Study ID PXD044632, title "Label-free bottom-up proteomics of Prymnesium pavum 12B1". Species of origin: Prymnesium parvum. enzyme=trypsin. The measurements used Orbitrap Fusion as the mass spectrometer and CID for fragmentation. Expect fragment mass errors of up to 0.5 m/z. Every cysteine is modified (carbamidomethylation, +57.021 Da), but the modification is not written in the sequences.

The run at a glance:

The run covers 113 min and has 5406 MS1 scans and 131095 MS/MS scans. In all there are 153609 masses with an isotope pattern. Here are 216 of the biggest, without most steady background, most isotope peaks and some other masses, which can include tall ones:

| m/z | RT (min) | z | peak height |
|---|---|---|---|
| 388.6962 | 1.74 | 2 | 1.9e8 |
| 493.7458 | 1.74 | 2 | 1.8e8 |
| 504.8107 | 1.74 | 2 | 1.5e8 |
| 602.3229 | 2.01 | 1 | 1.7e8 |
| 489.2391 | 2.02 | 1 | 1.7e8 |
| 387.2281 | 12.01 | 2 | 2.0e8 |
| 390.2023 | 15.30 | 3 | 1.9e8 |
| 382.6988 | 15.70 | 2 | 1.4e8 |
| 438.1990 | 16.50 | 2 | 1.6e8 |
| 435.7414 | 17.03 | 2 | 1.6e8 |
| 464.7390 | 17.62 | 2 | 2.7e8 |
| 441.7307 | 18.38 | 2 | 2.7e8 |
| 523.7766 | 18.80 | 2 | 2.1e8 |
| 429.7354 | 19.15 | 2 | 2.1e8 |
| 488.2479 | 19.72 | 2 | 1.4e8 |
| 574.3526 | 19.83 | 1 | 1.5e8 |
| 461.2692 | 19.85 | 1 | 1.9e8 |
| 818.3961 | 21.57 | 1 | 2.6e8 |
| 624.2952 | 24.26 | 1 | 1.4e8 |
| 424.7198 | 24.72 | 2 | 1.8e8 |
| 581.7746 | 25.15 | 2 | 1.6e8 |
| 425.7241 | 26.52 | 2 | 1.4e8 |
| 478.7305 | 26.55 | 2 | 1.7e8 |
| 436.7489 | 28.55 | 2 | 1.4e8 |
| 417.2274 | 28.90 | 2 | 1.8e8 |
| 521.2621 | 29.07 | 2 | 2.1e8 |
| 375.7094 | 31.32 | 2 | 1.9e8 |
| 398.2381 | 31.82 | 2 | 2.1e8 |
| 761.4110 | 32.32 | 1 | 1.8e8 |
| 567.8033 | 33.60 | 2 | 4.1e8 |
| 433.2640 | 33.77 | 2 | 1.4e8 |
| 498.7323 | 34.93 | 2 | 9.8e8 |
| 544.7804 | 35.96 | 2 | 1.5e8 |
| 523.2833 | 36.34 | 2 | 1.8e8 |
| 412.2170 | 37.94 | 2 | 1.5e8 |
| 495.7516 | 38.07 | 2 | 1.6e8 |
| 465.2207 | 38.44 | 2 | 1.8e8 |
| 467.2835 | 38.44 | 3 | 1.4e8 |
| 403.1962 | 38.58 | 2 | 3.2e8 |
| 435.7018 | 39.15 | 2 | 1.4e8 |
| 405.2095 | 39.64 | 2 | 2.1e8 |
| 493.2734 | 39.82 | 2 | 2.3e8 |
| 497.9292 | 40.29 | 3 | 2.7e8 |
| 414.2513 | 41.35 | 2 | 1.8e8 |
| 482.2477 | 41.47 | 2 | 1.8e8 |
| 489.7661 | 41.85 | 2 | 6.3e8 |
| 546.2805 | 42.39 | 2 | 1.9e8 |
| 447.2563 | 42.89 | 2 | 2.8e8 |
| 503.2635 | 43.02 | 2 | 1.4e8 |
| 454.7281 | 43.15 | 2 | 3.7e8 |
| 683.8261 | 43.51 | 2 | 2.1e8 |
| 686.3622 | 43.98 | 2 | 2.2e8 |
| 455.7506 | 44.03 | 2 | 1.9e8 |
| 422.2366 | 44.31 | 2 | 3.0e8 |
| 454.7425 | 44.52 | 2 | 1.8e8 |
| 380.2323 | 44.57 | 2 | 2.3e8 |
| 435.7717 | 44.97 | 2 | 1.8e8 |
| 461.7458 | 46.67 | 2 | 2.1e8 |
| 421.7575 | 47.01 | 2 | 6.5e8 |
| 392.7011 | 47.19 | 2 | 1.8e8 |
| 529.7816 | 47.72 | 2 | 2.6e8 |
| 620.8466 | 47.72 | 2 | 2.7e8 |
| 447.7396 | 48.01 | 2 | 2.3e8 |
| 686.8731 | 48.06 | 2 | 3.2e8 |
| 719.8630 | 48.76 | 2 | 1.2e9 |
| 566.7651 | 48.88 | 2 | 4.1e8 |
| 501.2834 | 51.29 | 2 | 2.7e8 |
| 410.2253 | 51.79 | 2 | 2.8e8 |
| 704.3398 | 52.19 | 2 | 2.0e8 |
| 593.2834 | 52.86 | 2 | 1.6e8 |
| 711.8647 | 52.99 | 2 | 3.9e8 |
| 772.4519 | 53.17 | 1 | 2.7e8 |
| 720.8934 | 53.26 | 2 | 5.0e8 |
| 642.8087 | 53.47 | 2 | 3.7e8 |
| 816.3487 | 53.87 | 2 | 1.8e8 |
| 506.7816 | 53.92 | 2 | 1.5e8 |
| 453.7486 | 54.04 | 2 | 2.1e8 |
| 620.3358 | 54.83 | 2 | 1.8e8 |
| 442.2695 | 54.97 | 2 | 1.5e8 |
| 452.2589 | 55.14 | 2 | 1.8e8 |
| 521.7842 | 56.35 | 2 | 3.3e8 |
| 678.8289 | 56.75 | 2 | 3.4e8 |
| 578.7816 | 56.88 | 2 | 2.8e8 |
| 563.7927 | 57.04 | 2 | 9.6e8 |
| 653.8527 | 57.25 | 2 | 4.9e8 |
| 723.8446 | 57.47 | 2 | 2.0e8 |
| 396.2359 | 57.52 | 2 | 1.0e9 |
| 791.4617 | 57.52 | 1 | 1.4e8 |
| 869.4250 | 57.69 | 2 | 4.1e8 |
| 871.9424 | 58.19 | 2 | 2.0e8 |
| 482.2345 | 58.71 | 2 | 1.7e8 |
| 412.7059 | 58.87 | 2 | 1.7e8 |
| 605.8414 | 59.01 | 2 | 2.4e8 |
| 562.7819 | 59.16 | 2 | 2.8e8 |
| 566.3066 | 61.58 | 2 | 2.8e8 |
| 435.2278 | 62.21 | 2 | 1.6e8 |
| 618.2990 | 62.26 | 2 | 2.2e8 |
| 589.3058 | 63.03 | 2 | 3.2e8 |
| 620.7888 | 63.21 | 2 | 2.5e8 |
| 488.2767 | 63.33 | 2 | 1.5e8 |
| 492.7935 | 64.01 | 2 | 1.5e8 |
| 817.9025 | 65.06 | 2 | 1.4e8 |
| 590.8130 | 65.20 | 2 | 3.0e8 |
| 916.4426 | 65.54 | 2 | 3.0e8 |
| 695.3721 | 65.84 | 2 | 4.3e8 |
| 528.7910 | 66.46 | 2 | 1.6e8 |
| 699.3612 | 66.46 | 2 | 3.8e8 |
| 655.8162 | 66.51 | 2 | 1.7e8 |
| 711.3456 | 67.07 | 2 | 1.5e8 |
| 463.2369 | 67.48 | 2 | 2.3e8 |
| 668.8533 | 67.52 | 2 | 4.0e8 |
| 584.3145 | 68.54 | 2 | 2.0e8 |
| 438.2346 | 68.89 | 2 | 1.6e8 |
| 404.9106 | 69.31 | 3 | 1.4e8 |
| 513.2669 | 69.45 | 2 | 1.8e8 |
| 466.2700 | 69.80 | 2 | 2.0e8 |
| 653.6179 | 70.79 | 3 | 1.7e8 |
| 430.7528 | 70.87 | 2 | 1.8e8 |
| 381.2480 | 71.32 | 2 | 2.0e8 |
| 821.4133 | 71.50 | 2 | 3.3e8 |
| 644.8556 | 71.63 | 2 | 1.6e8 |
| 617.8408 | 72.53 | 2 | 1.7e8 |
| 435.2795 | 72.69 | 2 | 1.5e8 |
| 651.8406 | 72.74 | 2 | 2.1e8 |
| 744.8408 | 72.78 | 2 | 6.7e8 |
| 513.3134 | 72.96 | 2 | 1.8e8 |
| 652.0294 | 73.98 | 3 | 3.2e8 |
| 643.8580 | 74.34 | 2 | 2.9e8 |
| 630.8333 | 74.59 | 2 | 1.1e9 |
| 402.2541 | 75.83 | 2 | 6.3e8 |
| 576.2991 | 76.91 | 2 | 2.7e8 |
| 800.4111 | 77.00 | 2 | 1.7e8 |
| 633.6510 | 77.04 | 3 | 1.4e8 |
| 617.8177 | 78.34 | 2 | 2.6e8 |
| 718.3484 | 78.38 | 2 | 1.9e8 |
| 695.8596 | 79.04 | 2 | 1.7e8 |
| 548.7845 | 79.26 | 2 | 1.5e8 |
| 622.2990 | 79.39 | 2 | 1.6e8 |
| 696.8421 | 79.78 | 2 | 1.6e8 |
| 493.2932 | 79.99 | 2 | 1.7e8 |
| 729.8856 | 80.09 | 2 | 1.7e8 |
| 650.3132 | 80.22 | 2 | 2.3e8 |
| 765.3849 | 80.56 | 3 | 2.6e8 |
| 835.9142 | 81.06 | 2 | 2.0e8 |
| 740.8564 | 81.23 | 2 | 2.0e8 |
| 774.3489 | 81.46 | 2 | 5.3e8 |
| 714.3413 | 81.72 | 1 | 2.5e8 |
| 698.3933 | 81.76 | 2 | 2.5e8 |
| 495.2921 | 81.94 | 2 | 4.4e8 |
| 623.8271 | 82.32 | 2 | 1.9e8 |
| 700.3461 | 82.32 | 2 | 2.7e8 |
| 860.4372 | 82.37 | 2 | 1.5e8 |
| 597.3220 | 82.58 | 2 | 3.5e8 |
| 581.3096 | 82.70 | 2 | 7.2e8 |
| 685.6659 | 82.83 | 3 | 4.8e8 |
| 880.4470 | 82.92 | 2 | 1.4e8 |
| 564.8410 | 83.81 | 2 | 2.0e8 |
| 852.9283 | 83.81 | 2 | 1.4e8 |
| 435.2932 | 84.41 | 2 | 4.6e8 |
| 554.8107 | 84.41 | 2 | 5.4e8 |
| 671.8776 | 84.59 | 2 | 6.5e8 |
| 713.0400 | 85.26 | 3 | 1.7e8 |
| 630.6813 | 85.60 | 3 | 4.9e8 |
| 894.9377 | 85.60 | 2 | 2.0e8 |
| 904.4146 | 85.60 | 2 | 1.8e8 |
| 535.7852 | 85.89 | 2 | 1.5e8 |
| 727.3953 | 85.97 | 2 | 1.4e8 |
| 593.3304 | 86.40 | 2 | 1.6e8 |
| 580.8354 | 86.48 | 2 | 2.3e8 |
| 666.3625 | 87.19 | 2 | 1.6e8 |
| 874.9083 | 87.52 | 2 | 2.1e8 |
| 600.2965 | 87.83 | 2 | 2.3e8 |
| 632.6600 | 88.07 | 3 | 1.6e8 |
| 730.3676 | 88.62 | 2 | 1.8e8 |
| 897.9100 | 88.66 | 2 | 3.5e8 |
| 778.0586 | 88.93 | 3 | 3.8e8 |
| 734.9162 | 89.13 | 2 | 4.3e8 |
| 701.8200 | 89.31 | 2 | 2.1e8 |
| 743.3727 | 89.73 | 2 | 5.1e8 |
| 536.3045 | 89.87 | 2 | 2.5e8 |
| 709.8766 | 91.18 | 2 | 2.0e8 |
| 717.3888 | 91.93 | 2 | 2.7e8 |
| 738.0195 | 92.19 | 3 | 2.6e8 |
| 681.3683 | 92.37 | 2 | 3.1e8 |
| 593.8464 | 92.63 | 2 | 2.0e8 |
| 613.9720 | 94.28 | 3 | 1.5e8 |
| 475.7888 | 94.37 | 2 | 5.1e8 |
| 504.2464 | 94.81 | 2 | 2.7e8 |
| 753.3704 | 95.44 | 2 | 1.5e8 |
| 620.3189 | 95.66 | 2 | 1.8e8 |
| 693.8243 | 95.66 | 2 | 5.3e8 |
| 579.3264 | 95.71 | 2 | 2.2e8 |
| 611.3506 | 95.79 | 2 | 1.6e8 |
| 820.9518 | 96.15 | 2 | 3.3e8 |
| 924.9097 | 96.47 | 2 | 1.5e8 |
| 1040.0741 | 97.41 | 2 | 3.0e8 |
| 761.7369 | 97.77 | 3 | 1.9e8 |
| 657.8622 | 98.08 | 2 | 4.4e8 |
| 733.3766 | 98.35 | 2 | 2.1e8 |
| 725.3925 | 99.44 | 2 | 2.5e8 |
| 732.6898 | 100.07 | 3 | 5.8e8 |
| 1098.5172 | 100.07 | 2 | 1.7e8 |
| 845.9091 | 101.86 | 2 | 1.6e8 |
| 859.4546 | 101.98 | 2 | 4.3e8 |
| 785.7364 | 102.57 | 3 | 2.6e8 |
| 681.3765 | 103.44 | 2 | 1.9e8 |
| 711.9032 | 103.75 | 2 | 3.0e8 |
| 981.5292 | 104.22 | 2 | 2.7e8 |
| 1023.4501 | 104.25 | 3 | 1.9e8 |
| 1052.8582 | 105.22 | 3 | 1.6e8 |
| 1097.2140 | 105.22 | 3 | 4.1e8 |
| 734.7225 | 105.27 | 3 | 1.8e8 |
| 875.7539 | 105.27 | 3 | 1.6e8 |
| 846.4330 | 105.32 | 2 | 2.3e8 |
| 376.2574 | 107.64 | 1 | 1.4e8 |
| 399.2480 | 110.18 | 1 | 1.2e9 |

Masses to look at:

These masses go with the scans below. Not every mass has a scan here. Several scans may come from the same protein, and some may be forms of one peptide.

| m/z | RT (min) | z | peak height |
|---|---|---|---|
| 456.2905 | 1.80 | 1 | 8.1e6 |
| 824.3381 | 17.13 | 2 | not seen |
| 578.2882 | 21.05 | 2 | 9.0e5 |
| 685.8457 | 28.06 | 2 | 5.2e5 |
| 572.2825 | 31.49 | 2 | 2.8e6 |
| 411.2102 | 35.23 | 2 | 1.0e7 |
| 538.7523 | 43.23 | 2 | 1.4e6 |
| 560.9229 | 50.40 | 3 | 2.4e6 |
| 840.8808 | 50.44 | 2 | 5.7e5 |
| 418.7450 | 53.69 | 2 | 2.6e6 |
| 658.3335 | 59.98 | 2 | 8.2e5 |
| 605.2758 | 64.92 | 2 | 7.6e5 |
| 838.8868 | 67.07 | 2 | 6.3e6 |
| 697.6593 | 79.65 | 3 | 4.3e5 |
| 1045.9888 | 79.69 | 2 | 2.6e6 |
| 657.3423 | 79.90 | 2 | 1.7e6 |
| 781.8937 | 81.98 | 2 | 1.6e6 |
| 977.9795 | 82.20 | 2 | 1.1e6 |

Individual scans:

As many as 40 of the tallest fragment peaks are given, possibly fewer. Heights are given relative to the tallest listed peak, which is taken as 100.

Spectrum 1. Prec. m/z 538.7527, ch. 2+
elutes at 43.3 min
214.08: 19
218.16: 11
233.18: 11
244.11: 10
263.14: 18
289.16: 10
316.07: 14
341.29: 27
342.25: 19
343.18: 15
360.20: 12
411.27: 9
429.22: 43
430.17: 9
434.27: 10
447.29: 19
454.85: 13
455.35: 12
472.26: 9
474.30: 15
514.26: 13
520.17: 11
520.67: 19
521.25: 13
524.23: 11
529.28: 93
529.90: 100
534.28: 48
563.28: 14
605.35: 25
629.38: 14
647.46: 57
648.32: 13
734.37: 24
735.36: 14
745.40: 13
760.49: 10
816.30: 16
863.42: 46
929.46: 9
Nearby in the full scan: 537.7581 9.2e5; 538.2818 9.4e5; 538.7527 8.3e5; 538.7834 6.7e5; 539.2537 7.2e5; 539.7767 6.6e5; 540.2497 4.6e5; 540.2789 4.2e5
Proposed peptides:
#1 VNEEMDAIR, firm, 99%
Source protein: Uncharacterized protein (AB1Y20_019072, A0AB34JQ69)
Interpreted peaks:
214.08: 19 b2
218.16: 11 none
233.18: 11 none
244.11: 10 none
263.14: 18 none
289.16: 10 none
316.07: 14 none
341.29: 27 y3-H2O
342.25: 19 none
343.18: 15 b3
360.20: 12 none
411.27: 9 none
429.22: 43 none
430.17: 9 none
434.27: 10 none
447.29: 19 none
454.85: 13 none
455.35: 12 none
472.26: 9 b4
474.30: 15 y4
514.26: 13 none
520.17: 11 none
520.67: 19 none
521.25: 13 none
524.23: 11 none
529.28: 93 none
529.90: 100 precursor-H2O++
534.28: 48 none
563.28: 14 none
605.35: 25 y5
629.38: 14 none
647.46: 57 none
648.32: 13 none
734.37: 24 y6
735.36: 14 y6 isotope
745.40: 13 none
760.49: 10 none
816.30: 16 none
863.42: 46 y7
929.46: 9 none

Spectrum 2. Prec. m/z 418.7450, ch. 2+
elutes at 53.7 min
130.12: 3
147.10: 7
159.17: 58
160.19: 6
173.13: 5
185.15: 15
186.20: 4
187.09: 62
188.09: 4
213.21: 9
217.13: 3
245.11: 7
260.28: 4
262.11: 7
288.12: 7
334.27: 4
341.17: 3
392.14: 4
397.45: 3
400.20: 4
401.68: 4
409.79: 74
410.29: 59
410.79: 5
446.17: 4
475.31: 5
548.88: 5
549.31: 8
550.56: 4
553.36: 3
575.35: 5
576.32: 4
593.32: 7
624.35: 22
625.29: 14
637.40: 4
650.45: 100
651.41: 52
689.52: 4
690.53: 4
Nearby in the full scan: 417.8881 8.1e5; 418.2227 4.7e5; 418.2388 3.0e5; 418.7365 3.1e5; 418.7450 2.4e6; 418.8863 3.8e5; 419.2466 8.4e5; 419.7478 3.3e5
Proposed peptides:
#1 SVTAAFIK, fair, 75%
#2 something unlisted, speculative, 25%
Source protein: Valine--tRNA ligase, mitochondrial (AB1Y20_001147, A0AB34KA75), if the peptide is right
Interpreted peaks:
130.12: 3 y1-NH3
147.10: 7 y1
159.17: 58 a2
160.19: 6 none
173.13: 5 none
185.15: 15 none
186.20: 4 none
187.09: 62 b2
188.09: 4 none
213.21: 9 none
217.13: 3 none
245.11: 7 none
260.28: 4 none
262.11: 7 none
288.12: 7 b3
334.27: 4 none
341.17: 3 b4-H2O
392.14: 4 none
397.45: 3 none
400.20: 4 none
401.68: 4 none
409.79: 74 precursor-H2O++
410.29: 59 none
410.79: 5 none
446.17: 4 none
475.31: 5 none
548.88: 5 none
549.31: 8 y5
550.56: 4 none
553.36: 3 none
575.35: 5 none
576.32: 4 none
593.32: 7 none
624.35: 22 none
625.29: 14 none
637.40: 4 none
650.45: 100 y6
651.41: 52 y6 isotope
689.52: 4 none
690.53: 4 none

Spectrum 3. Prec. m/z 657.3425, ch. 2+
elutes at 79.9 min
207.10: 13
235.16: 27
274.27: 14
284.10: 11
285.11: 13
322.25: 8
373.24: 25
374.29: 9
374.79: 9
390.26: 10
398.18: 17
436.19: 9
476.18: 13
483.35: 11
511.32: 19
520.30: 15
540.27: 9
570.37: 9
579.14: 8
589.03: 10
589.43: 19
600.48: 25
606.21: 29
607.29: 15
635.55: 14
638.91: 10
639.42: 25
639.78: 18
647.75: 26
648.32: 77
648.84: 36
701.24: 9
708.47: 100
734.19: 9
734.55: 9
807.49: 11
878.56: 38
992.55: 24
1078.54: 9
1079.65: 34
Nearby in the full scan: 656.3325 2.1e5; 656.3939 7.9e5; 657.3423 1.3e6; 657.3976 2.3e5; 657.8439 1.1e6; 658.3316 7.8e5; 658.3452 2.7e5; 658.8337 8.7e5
Proposed peptides:
#1 YASNGITSFVVR, firm, 99%
Source protein: aspartyl aminopeptidase (AB1Y20_010138, A0AB34K416)
Interpreted peaks:
207.10: 13 a2
235.16: 27 b2
274.27: 14 y2
284.10: 11 none
285.11: 13 none
322.25: 8 b3
373.24: 25 y3
374.29: 9 none
374.79: 9 none
390.26: 10 none
398.18: 17 none
436.19: 9 b4
476.18: 13 b5-NH3
483.35: 11 none
511.32: 19 none
520.30: 15 y4
540.27: 9 y10++
570.37: 9 none
579.14: 8 none
589.03: 10 none
589.43: 19 y5-H2O or b6-NH3
600.48: 25 none
606.21: 29 b6
607.29: 15 none
635.55: 14 none
638.91: 10 none
639.42: 25 none
639.78: 18 none
647.75: 26 none
648.32: 77 precursor-H2O++
648.84: 36 none
701.24: 9 none
708.47: 100 y6
734.19: 9 none
734.55: 9 none
807.49: 11 none
878.56: 38 y8
992.55: 24 y9
1078.54: 9 none
1079.65: 34 y10

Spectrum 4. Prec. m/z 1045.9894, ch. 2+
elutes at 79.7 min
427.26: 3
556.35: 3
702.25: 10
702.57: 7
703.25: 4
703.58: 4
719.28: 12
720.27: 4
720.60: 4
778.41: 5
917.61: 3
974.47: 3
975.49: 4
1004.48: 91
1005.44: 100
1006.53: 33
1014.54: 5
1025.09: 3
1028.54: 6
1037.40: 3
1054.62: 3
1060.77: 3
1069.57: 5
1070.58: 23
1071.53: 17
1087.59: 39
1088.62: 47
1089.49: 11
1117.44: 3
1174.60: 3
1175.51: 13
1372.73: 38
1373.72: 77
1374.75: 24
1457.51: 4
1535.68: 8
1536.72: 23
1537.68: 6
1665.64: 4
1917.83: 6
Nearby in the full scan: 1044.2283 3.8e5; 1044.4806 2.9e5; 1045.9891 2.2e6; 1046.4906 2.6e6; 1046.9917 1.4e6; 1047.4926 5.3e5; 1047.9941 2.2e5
Proposed peptides:
#1 LNAQEYPTGIPECGSDALR, good, 90%
Source protein: Valine--tRNA ligase, mitochondrial (AB1Y20_001147, A0AB34KA75)
Interpreted peaks:
427.26: 3 b4
556.35: 3 b5
702.25: 10 b6-NH3
702.57: 7 none
703.25: 4 none
703.58: 4 none
719.28: 12 b6
720.27: 4 b6 isotope
720.60: 4 none
778.41: 5 y7
917.61: 3 b8
974.47: 3 b9
975.49: 4 none
1004.48: 91 y9
1005.44: 100 none
1006.53: 33 none
1014.54: 5 none
1025.09: 3 none
1028.54: 6 none
1037.40: 3 none
1054.62: 3 none
1060.77: 3 none
1069.57: 5 b10-H2O
1070.58: 23 b10-NH3
1071.53: 17 b10-NH3 isotope
1087.59: 39 b10
1088.62: 47 none
1089.49: 11 none
1117.44: 3 y10
1174.60: 3 y11
1175.51: 13 none
1372.73: 38 y13
1373.72: 77 none
1374.75: 24 none
1457.51: 4 none
1535.68: 8 y14
1536.72: 23 none
1537.68: 6 none
1665.64: 4 none
1917.83: 6 none

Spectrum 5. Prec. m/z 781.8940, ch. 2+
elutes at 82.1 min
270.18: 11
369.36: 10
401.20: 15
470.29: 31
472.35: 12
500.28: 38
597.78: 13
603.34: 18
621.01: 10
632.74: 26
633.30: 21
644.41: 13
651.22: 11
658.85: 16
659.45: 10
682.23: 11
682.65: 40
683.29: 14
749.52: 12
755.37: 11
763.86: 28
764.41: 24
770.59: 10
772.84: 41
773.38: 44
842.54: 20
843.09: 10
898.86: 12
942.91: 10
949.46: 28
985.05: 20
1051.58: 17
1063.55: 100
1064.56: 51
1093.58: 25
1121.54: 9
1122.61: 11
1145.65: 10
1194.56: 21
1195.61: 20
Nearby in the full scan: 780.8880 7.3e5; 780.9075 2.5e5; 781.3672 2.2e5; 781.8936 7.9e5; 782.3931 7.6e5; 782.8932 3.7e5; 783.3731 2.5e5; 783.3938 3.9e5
Proposed peptides:
#1 VVAVMPFSEPTTER, good, 90%
Source protein: SOUL heme-binding protein (AB1Y20_001072, A0AB34KAX1)
Interpreted peaks:
270.18: 11 b3
369.36: 10 b4
401.20: 15 none
470.29: 31 none
472.35: 12 a5
500.28: 38 b5
597.78: 13 y10++
603.34: 18 y5
621.01: 10 none
632.74: 26 none
633.30: 21 none
644.41: 13 none
651.22: 11 none
658.85: 16 none
659.45: 10 none
682.23: 11 none
682.65: 40 y12++
683.29: 14 none
749.52: 12 none
755.37: 11 none
763.86: 28 none
764.41: 24 none
770.59: 10 none
772.84: 41 none
773.38: 44 precursor-H2O++
842.54: 20 none
843.09: 10 none
898.86: 12 none
942.91: 10 none
949.46: 28 y8-NH3
985.05: 20 none
1051.58: 17 none
1063.55: 100 y9
1064.56: 51 y9 isotope
1093.58: 25 none
1121.54: 9 none
1122.61: 11 none
1145.65: 10 none
1194.56: 21 y10
1195.61: 20 y10 isotope

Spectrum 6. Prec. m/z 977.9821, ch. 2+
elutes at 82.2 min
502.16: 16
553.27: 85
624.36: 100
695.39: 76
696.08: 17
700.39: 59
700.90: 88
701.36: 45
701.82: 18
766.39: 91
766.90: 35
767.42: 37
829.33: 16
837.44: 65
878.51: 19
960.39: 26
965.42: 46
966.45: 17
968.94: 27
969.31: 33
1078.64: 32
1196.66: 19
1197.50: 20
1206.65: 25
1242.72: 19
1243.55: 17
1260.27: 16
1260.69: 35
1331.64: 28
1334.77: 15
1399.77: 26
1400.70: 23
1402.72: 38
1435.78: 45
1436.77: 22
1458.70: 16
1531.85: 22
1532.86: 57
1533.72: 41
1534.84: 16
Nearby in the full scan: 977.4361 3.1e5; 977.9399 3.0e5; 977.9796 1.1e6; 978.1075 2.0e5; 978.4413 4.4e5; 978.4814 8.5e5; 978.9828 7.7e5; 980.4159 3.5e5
Proposed peptides:
#1 EQYVTQQLQAAAASQYR, firm, 99%
Source protein: Meiosis-specific nuclear structural protein 1 (AB1Y20_020762, A0AB34JVQ0)
Interpreted peaks:
502.16: 16 b4-H2O
553.27: 85 y4
624.36: 100 y5
695.39: 76 y6
696.08: 17 none
700.39: 59 none
700.90: 88 none
701.36: 45 none
701.82: 18 none
766.39: 91 y7
766.90: 35 none
767.42: 37 none
829.33: 16 none
837.44: 65 y8
878.51: 19 none
960.39: 26 none
965.42: 46 y9
966.45: 17 y9 isotope
968.94: 27 none
969.31: 33 precursor-H2O++
1078.64: 32 y10
1196.66: 19 none
1197.50: 20 none
1206.65: 25 y11
1242.72: 19 b11-H2O
1243.55: 17 b11-H2O isotope
1260.27: 16 none
1260.69: 35 b11
1331.64: 28 b12
1334.77: 15 y12
1399.77: 26 none
1400.70: 23 none
1402.72: 38 b13
1435.78: 45 y13
1436.77: 22 y13 isotope
1458.70: 16 none
1531.85: 22 none
1532.86: 57 none
1533.72: 41 none
1534.84: 16 y14

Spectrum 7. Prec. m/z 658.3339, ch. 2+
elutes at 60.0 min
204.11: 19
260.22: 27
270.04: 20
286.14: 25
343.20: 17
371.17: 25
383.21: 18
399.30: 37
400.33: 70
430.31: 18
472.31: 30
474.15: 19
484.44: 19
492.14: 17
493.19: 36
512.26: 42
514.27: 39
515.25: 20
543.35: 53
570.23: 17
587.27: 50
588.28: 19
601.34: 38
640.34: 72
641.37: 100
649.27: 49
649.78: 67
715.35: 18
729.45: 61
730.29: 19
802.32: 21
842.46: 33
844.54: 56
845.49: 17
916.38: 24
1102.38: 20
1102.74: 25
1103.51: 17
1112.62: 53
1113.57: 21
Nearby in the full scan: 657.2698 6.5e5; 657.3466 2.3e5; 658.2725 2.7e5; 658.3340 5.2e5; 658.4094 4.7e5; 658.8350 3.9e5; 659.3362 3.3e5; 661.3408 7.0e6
Proposed peptides:
#1 NVEMLAGSNPVGK, firm, 99%
Source protein: SOUL heme-binding protein (AB1Y20_001072, A0AB34KAX1)
Interpreted peaks:
204.11: 19 y2
260.22: 27 none
270.04: 20 none
286.14: 25 y3-NH3
343.20: 17 b3
371.17: 25 none
383.21: 18 y4-NH3
399.30: 37 none
400.33: 70 y4
430.31: 18 none
472.31: 30 none
474.15: 19 b4
484.44: 19 none
492.14: 17 none
493.19: 36 none
512.26: 42 none
514.27: 39 y5
515.25: 20 none
543.35: 53 none
570.23: 17 b5-NH3
587.27: 50 b5
588.28: 19 b5 isotope
601.34: 38 y6
640.34: 72 b6-H2O
641.37: 100 none
649.27: 49 none
649.78: 67 precursor-H2O++
715.35: 18 b7
729.45: 61 y8
730.29: 19 y8 isotope
802.32: 21 b8
842.46: 33 y9
844.54: 56 none
845.49: 17 none
916.38: 24 b9
1102.38: 20 none
1102.74: 25 y11
1103.51: 17 none
1112.62: 53 b11
1113.57: 21 b11 isotope

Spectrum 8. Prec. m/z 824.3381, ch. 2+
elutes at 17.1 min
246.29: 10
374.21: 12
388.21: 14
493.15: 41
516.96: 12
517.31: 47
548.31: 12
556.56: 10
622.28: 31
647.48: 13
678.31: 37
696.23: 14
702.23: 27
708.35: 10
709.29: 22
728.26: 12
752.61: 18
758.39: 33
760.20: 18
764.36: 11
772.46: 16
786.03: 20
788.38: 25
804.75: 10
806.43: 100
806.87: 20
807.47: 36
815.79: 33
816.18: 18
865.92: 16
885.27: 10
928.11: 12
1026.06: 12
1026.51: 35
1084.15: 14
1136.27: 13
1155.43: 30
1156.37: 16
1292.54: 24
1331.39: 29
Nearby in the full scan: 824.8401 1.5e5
Proposed peptides:
#1 LNQHECCSACAAAR, firm, 99%
Source protein: Apple domain-containing protein (AB1Y20_000360, A0AB34K958)
Interpreted peaks:
246.29: 10 y2
374.21: 12 none
388.21: 14 y4
493.15: 41 b4
516.96: 12 none
517.31: 47 none
548.31: 12 y5
556.56: 10 none
622.28: 31 b5
647.48: 13 none
678.31: 37 none
696.23: 14 none
702.23: 27 none
708.35: 10 none
709.29: 22 none
728.26: 12 none
752.61: 18 none
758.39: 33 none
760.20: 18 none
764.36: 11 b6-H2O
772.46: 16 none
786.03: 20 none
788.38: 25 none
804.75: 10 none
806.43: 100 none
806.87: 20 none
807.47: 36 none
815.79: 33 precursor-H2O++
816.18: 18 none
865.92: 16 none
885.27: 10 none
928.11: 12 none
1026.06: 12 none
1026.51: 35 y9
1084.15: 14 none
1136.27: 13 none
1155.43: 30 y10
1156.37: 16 y10 isotope
1292.54: 24 y11
1331.39: 29 b11

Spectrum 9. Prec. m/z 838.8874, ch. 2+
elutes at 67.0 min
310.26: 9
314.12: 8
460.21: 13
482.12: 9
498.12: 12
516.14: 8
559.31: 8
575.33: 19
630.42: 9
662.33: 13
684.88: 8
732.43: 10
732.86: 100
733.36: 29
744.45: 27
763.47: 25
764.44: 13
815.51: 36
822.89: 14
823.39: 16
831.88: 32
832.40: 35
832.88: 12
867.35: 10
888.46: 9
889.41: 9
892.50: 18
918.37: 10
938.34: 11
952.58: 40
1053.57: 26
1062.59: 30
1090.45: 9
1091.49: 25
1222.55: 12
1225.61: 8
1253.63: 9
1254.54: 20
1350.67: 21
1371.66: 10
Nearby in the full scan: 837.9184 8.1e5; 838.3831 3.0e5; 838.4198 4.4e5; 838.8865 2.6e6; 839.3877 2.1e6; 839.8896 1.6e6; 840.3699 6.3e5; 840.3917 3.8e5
Proposed peptides: none found

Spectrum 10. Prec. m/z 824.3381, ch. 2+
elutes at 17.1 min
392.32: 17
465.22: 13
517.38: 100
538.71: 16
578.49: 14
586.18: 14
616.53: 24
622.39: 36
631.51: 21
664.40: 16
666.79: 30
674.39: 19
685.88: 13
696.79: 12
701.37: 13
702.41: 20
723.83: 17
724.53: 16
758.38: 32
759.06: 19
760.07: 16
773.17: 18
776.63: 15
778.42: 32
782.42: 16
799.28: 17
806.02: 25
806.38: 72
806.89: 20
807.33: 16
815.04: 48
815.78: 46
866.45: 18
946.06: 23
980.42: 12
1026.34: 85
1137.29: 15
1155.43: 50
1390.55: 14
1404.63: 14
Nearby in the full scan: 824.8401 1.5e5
Same precursor as scan 8 and at about the same time. The peaks in common include that scan's b5, y9 and y10.
Proposed peptides:
#1 LNQHECCSACAAAR, good, 90%
Source protein: Apple domain-containing protein (AB1Y20_000360, A0AB34K958)
Interpreted peaks:
392.32: 17 none
465.22: 13 a4
517.38: 100 none
538.71: 16 none
578.49: 14 y10++
586.18: 14 none
616.53: 24 none
622.39: 36 b5
631.51: 21 none
664.40: 16 none
666.79: 30 none
674.39: 19 none
685.88: 13 none
696.79: 12 none
701.37: 13 none
702.41: 20 none
723.83: 17 none
724.53: 16 none
758.38: 32 none
759.06: 19 y13-H2O++
760.07: 16 none
773.17: 18 none
776.63: 15 none
778.42: 32 none
782.42: 16 b6
799.28: 17 none
806.02: 25 none
806.38: 72 none
806.89: 20 none
807.33: 16 none
815.04: 48 precursor-H2O++
815.78: 46 none
866.45: 18 y8
946.06: 23 none
980.42: 12 none
1026.34: 85 y9
1137.29: 15 none
1155.43: 50 y10
1390.55: 14 none
1404.63: 14 none

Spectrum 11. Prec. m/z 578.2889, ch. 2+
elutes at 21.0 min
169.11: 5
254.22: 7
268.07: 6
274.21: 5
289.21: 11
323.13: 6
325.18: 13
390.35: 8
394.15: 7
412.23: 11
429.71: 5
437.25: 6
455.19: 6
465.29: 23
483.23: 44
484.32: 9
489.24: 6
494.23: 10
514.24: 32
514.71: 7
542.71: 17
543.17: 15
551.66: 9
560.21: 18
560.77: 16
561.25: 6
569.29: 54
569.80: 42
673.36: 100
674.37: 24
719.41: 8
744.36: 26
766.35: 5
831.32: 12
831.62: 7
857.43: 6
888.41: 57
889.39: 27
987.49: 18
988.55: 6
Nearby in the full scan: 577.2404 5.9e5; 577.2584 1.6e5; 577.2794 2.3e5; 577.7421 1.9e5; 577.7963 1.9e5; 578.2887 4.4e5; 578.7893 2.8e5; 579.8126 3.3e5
Proposed peptides:
#1 APVGSAPSAEGGR, firm, 99%
Source protein: Lysoplasmalogenase (AB1Y20_007630, A0AB34IWN9)
Interpreted peaks:
169.11: 5 b2
254.22: 7 none
268.07: 6 b3
274.21: 5 none
289.21: 11 y3
323.13: 6 none
325.18: 13 b4
390.35: 8 none
394.15: 7 b5-H2O
412.23: 11 b5
429.71: 5 none
437.25: 6 none
455.19: 6 a6
465.29: 23 b6-H2O
483.23: 44 b6
484.32: 9 b6 isotope
489.24: 6 y5
494.23: 10 y11++
514.24: 32 none
514.71: 7 none
542.71: 17 y12++
543.17: 15 none
551.66: 9 none
560.21: 18 none
560.77: 16 none
561.25: 6 none
569.29: 54 precursor-H2O++
569.80: 42 none
673.36: 100 y7
674.37: 24 y7 isotope
719.41: 8 none
744.36: 26 y8
766.35: 5 none
831.32: 12 y9
831.62: 7 none
857.43: 6 none
888.41: 57 y10
889.39: 27 y10 isotope
987.49: 18 y11
988.55: 6 y11 isotope

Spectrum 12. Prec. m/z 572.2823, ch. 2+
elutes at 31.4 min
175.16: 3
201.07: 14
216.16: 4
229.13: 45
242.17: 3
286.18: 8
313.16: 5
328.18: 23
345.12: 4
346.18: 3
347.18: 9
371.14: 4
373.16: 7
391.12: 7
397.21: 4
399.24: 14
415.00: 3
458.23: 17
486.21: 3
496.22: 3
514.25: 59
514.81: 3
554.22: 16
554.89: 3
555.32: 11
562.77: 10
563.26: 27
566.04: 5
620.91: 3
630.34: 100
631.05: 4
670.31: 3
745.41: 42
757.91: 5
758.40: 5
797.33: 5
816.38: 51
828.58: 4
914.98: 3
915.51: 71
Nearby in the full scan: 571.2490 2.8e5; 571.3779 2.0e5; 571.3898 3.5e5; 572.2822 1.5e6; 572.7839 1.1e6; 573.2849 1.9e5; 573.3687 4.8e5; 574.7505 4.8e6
Proposed peptides:
#1 VEVADPGETAR, firm, 99%
Source protein: Valine--tRNA ligase, mitochondrial (AB1Y20_001147, A0AB34KA75)
Interpreted peaks:
175.16: 3 y1
201.07: 14 a2
216.16: 4 none
229.13: 45 b2
242.17: 3 none
286.18: 8 none
313.16: 5 none
328.18: 23 b3
345.12: 4 none
346.18: 3 none
347.18: 9 y3
371.14: 4 a4
373.16: 7 y7++
391.12: 7 none
397.21: 4 none
399.24: 14 b4
415.00: 3 none
458.23: 17 y4-H2O or y9++
486.21: 3 none
496.22: 3 b5-H2O
514.25: 59 b5
514.81: 3 none
554.22: 16 none
554.89: 3 none
555.32: 11 none
562.77: 10 none
563.26: 27 precursor-H2O++
566.04: 5 none
620.91: 3 none
630.34: 100 y6
631.05: 4 none
670.31: 3 none
745.41: 42 y7
757.91: 5 none
758.40: 5 none
797.33: 5 b8
816.38: 51 y8
828.58: 4 none
914.98: 3 none
915.51: 71 y9

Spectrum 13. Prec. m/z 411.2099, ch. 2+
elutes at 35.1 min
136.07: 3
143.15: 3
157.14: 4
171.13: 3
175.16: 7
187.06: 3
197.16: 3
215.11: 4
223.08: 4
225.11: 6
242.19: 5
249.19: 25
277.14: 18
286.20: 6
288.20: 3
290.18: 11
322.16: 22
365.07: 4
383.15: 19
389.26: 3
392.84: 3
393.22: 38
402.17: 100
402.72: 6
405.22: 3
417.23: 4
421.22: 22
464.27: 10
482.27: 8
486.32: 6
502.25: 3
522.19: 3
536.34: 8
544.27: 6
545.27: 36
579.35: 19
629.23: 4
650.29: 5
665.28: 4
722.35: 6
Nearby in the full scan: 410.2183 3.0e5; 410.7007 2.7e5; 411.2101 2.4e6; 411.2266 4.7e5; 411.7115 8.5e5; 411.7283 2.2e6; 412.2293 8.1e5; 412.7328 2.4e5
Proposed peptides:
#1 VGEFVDR, fair, 80%
#2 VGDEVFR, speculative, 15%
Source protein: ShKT domain-containing protein (AB1Y20_006379, A0AB34J4D2), if the peptide is right
Interpreted peaks (top candidate):
136.07: 3 none
143.15: 3 none
157.14: 4 none
171.13: 3 none
175.16: 7 y1
187.06: 3 none
197.16: 3 none
215.11: 4 none
223.08: 4 none
225.11: 6 none
242.19: 5 none
249.19: 25 none
277.14: 18 none
286.20: 6 b3
288.20: 3 none
290.18: 11 y2
322.16: 22 none
365.07: 4 none
383.15: 19 none
389.26: 3 y3
392.84: 3 none
393.22: 38 none
402.17: 100 precursor-H2O++
402.72: 6 none
405.22: 3 a4
417.23: 4 none
421.22: 22 none
464.27: 10 none
482.27: 8 none
486.32: 6 none
502.25: 3 none
522.19: 3 none
536.34: 8 y4
544.27: 6 none
545.27: 36 none
579.35: 19 none
629.23: 4 b6-H2O
650.29: 5 none
665.28: 4 y5
722.35: 6 y6

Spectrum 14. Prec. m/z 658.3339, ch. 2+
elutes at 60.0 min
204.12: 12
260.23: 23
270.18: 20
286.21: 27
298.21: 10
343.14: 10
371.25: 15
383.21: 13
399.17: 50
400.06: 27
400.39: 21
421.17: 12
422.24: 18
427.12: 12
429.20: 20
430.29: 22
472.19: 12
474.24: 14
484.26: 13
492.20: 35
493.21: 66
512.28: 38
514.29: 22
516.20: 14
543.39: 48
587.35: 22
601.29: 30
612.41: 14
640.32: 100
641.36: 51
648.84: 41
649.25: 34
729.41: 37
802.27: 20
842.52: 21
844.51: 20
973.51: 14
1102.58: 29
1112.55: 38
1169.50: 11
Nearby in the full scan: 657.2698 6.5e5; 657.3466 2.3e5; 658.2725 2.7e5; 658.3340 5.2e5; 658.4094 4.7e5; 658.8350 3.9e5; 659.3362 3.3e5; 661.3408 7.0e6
The same precursor as scan 7 and at about the same time. The peaks in common include that scan's b8, b11, y2, y5, y6, y8, y9 and y11.
Proposed peptides:
#1 NVEMLAGSNPVGK, firm, 99%
Source protein: SOUL heme-binding protein (AB1Y20_001072, A0AB34KAX1)
Interpreted peaks:
204.12: 12 y2
260.23: 23 none
270.18: 20 none
286.21: 27 y3-NH3
298.21: 10 none
343.14: 10 b3
371.25: 15 none
383.21: 13 y4-NH3
399.17: 50 none
400.06: 27 none
400.39: 21 none
421.17: 12 none
422.24: 18 y9++
427.12: 12 none
429.20: 20 none
430.29: 22 none
472.19: 12 none
474.24: 14 b4
484.26: 13 none
492.20: 35 none
493.21: 66 none
512.28: 38 none
514.29: 22 y5
516.20: 14 none
543.39: 48 none
587.35: 22 b5
601.29: 30 y6
612.41: 14 none
640.32: 100 b6-H2O
641.36: 51 b6-H2O isotope
648.84: 41 precursor-H2O++
649.25: 34 none
729.41: 37 y8
802.27: 20 b8
842.52: 21 y9
844.51: 20 none
973.51: 14 y10
1102.58: 29 y11
1112.55: 38 b11
1169.50: 11 b12

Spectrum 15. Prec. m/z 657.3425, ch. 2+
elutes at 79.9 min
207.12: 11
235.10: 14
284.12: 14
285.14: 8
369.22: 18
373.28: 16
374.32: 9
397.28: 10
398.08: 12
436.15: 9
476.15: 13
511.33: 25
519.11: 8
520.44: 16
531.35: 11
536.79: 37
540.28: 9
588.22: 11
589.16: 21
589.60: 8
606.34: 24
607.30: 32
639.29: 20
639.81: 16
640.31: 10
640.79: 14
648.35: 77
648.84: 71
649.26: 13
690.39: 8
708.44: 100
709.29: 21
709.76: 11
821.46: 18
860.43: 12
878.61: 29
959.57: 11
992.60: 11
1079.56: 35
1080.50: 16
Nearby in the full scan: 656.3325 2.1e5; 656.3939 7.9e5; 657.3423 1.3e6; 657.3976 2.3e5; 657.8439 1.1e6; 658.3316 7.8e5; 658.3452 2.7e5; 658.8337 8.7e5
Same precursor as scan 3 and at about the same time. The peaks in common include that scan's b6, y3, y4, y6, y8, y9, y10 and y10++.
Proposed peptides:
#1 YASNGITSFVVR, firm, 99%
Source protein: aspartyl aminopeptidase (AB1Y20_010138, A0AB34K416)
Interpreted peaks:
207.12: 11 a2
235.10: 14 b2
284.12: 14 none
285.14: 8 none
369.22: 18 none
373.28: 16 y3
374.32: 9 none
397.28: 10 none
398.08: 12 none
436.15: 9 b4
476.15: 13 b5-NH3
511.33: 25 none
519.11: 8 none
520.44: 16 y4
531.35: 11 none
536.79: 37 none
540.28: 9 y10++
588.22: 11 b6-H2O
589.16: 21 none
589.60: 8 none
606.34: 24 b6
607.30: 32 y5
639.29: 20 none
639.81: 16 none
640.31: 10 none
640.79: 14 none
648.35: 77 precursor-H2O++
648.84: 71 none
649.26: 13 none
690.39: 8 y6-H2O or b7-NH3
708.44: 100 y6
709.29: 21 y6 isotope
709.76: 11 none
821.46: 18 y7
860.43: 12 none
878.61: 29 y8
959.57: 11 none
992.60: 11 y9
1079.56: 35 y10
1080.50: 16 y10 isotope

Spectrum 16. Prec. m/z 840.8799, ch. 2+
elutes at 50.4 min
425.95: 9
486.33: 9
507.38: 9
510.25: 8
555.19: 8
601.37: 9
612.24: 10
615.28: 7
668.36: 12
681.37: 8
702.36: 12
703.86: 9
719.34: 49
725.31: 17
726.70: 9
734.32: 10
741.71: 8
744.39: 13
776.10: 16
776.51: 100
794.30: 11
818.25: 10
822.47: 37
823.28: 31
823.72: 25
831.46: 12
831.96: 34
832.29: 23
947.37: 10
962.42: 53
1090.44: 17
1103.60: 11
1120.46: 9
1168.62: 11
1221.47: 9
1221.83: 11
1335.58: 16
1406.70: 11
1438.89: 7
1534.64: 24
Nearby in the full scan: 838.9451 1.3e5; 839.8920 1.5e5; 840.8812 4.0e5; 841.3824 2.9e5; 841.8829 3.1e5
Proposed peptides:
#1 FAEDDRLDQMNAQK, firm, 99%
Source protein: Meiosis-specific nuclear structural protein 1 (AB1Y20_020762, A0AB34JVQ0)
Interpreted peaks:
425.95: 9 none
486.33: 9 none
507.38: 9 none
510.25: 8 none
555.19: 8 none
601.37: 9 none
612.24: 10 none
615.28: 7 none
668.36: 12 b11++
681.37: 8 none
702.36: 12 y6-NH3
703.86: 9 b12++
719.34: 49 y6
725.31: 17 none
726.70: 9 none
734.32: 10 b6
741.71: 8 none
744.39: 13 none
776.10: 16 none
776.51: 100 none
794.30: 11 none
818.25: 10 none
822.47: 37 none
823.28: 31 none
823.72: 25 none
831.46: 12 none
831.96: 34 precursor-H2O++
832.29: 23 none
947.37: 10 y8
962.42: 53 b8
1090.44: 17 b9
1103.60: 11 y9
1120.46: 9 none
1168.62: 11 none
1221.47: 9 b10
1221.83: 11 none
1335.58: 16 b11
1406.70: 11 b12
1438.89: 7 none
1534.64: 24 b13

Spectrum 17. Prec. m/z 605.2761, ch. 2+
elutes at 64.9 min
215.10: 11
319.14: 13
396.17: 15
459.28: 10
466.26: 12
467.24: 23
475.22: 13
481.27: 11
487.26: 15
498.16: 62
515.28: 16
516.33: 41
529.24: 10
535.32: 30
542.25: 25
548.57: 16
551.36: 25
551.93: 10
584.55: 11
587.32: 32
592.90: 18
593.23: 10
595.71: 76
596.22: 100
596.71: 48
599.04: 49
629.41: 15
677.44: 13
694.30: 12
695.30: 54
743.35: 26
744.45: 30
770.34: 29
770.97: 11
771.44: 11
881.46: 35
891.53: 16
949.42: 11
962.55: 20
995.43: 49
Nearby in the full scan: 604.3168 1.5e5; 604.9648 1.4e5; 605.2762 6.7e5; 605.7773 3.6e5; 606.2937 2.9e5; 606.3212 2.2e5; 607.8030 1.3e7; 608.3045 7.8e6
Proposed peptides:
#1 LTNWCCSLR, firm, 99%
Source protein: Valine--tRNA ligase, mitochondrial (AB1Y20_001147, A0AB34KA75)
Interpreted peaks:
215.10: 11 b2
319.14: 13 none
396.17: 15 none
459.28: 10 none
466.26: 12 none
467.24: 23 none
475.22: 13 none
481.27: 11 none
487.26: 15 a4
498.16: 62 none
515.28: 16 b4
516.33: 41 none
529.24: 10 none
535.32: 30 y4
542.25: 25 none
548.57: 16 none
551.36: 25 none
551.93: 10 none
584.55: 11 none
587.32: 32 none
592.90: 18 none
593.23: 10 none
595.71: 76 none
596.22: 100 precursor-H2O++
596.71: 48 none
599.04: 49 none
629.41: 15 none
677.44: 13 none
694.30: 12 none
695.30: 54 y5
743.35: 26 none
744.45: 30 none
770.34: 29 none
770.97: 11 none
771.44: 11 none
881.46: 35 y6
891.53: 16 none
949.42: 11 none
962.55: 20 none
995.43: 49 y7

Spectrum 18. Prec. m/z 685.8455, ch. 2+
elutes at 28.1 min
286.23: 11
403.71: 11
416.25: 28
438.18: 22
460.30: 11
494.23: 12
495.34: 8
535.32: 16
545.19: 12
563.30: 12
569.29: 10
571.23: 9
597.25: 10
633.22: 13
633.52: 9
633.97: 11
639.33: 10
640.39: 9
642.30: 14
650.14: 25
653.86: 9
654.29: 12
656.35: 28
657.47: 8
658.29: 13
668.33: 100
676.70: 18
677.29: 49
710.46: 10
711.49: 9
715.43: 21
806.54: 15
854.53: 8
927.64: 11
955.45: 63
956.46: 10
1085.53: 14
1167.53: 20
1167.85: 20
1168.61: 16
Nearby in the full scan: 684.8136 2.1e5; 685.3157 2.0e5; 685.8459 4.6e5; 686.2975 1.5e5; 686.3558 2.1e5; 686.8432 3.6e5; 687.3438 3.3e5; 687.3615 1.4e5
Proposed peptides:
#1 [Acetyl]-SRPTTAPTTPDGK, good, 90%
Source protein: Ubiquitin-like domain-containing protein (AB1Y20_016169, A0AB34IE12)
Interpreted peaks:
286.23: 11 b2
403.71: 11 none
416.25: 28 y4
438.18: 22 none
460.30: 11 none
494.23: 12 none
495.34: 8 none
535.32: 16 none
545.19: 12 none
563.30: 12 none
569.29: 10 none
571.23: 9 none
597.25: 10 none
633.22: 13 none
633.52: 9 none
633.97: 11 none
639.33: 10 b6-NH3
640.39: 9 none
642.30: 14 none
650.14: 25 none
653.86: 9 none
654.29: 12 none
656.35: 28 b6
657.47: 8 b6 isotope
658.29: 13 none
668.33: 100 none
676.70: 18 none
677.29: 49 precursor-H2O++
710.46: 10 none
711.49: 9 none
715.43: 21 y7
806.54: 15 none
854.53: 8 b8
927.64: 11 none
955.45: 63 b9
956.46: 10 b9 isotope
1085.53: 14 y11
1167.53: 20 b11
1167.85: 20 none
1168.61: 16 none

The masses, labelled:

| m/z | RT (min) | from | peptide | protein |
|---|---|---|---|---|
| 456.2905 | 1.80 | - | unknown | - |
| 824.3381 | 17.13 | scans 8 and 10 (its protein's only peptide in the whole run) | LNQHECCSACAAAR | Apple domain-containing protein (A0AB34K958) (rests on one peptide) |
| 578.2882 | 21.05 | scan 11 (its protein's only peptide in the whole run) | APVGSAPSAEGGR | Lysoplasmalogenase (A0AB34IWN9) (rests on one peptide) |
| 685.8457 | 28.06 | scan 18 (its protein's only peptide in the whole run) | [Acetyl]-SRPTTAPTTPDGK | Ubiquitin-like domain-containing protein (A0AB34IE12) (rests on one peptide) |
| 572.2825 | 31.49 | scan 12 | VEVADPGETAR | Valine--tRNA ligase, mitochondrial (A0AB34KA75) |
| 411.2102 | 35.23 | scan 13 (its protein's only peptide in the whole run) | VGEFVDR (uncertain) | ShKT domain-containing protein (A0AB34J4D2), if the peptide is right (rests on one peptide) |
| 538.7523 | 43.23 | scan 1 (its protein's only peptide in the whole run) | VNEEMDAIR | Uncharacterized protein (A0AB34JQ69) (rests on one peptide) |
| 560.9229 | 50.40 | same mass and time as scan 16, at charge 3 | FAEDDRLDQMNAQK | Meiosis-specific nuclear structural protein 1 (A0AB34JVQ0) |
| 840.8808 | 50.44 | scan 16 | FAEDDRLDQMNAQK | Meiosis-specific nuclear structural protein 1 (A0AB34JVQ0) |
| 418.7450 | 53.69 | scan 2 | SVTAAFIK (uncertain) | Valine--tRNA ligase, mitochondrial (A0AB34KA75), if the peptide is right |
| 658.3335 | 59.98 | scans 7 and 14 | NVEMLAGSNPVGK | SOUL heme-binding protein (A0AB34KAX1) |
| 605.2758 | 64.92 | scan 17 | LTNWCCSLR | Valine--tRNA ligase, mitochondrial (A0AB34KA75) |
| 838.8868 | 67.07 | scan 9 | unknown | - |
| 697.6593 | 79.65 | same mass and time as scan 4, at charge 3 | LNAQEYPTGIPECGSDALR | Valine--tRNA ligase, mitochondrial (A0AB34KA75) |
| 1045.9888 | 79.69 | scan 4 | LNAQEYPTGIPECGSDALR | Valine--tRNA ligase, mitochondrial (A0AB34KA75) |
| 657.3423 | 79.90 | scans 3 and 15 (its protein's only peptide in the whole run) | YASNGITSFVVR | aspartyl aminopeptidase (A0AB34K416) (rests on one peptide) |
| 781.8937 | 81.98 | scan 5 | VVAVMPFSEPTTER | SOUL heme-binding protein (A0AB34KAX1) |
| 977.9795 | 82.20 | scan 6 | EQYVTQQLQAAAASQYR | Meiosis-specific nuclear structural protein 1 (A0AB34JVQ0) |

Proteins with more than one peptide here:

- Scans 4, 12 and 17: 3 peptides of Valine--tRNA ligase, mitochondrial (AB1Y20_001147, A0AB34KA75). These scans cover residues 339-349, 540-548 and 963-981 of its 1356 residues. Scan 2 may belong here too.
- Scans 5, 7 and 14: 2 peptides of SOUL heme-binding protein (AB1Y20_001072, A0AB34KAX1). These scans cover residues 99-111 and 335-348 of its 408 residues.
- Scans 6 and 16: 2 peptides of Meiosis-specific nuclear structural protein 1 (AB1Y20_020762, A0AB34JVQ0). These scans cover residues 59-75 and 376-389 of its 473 residues.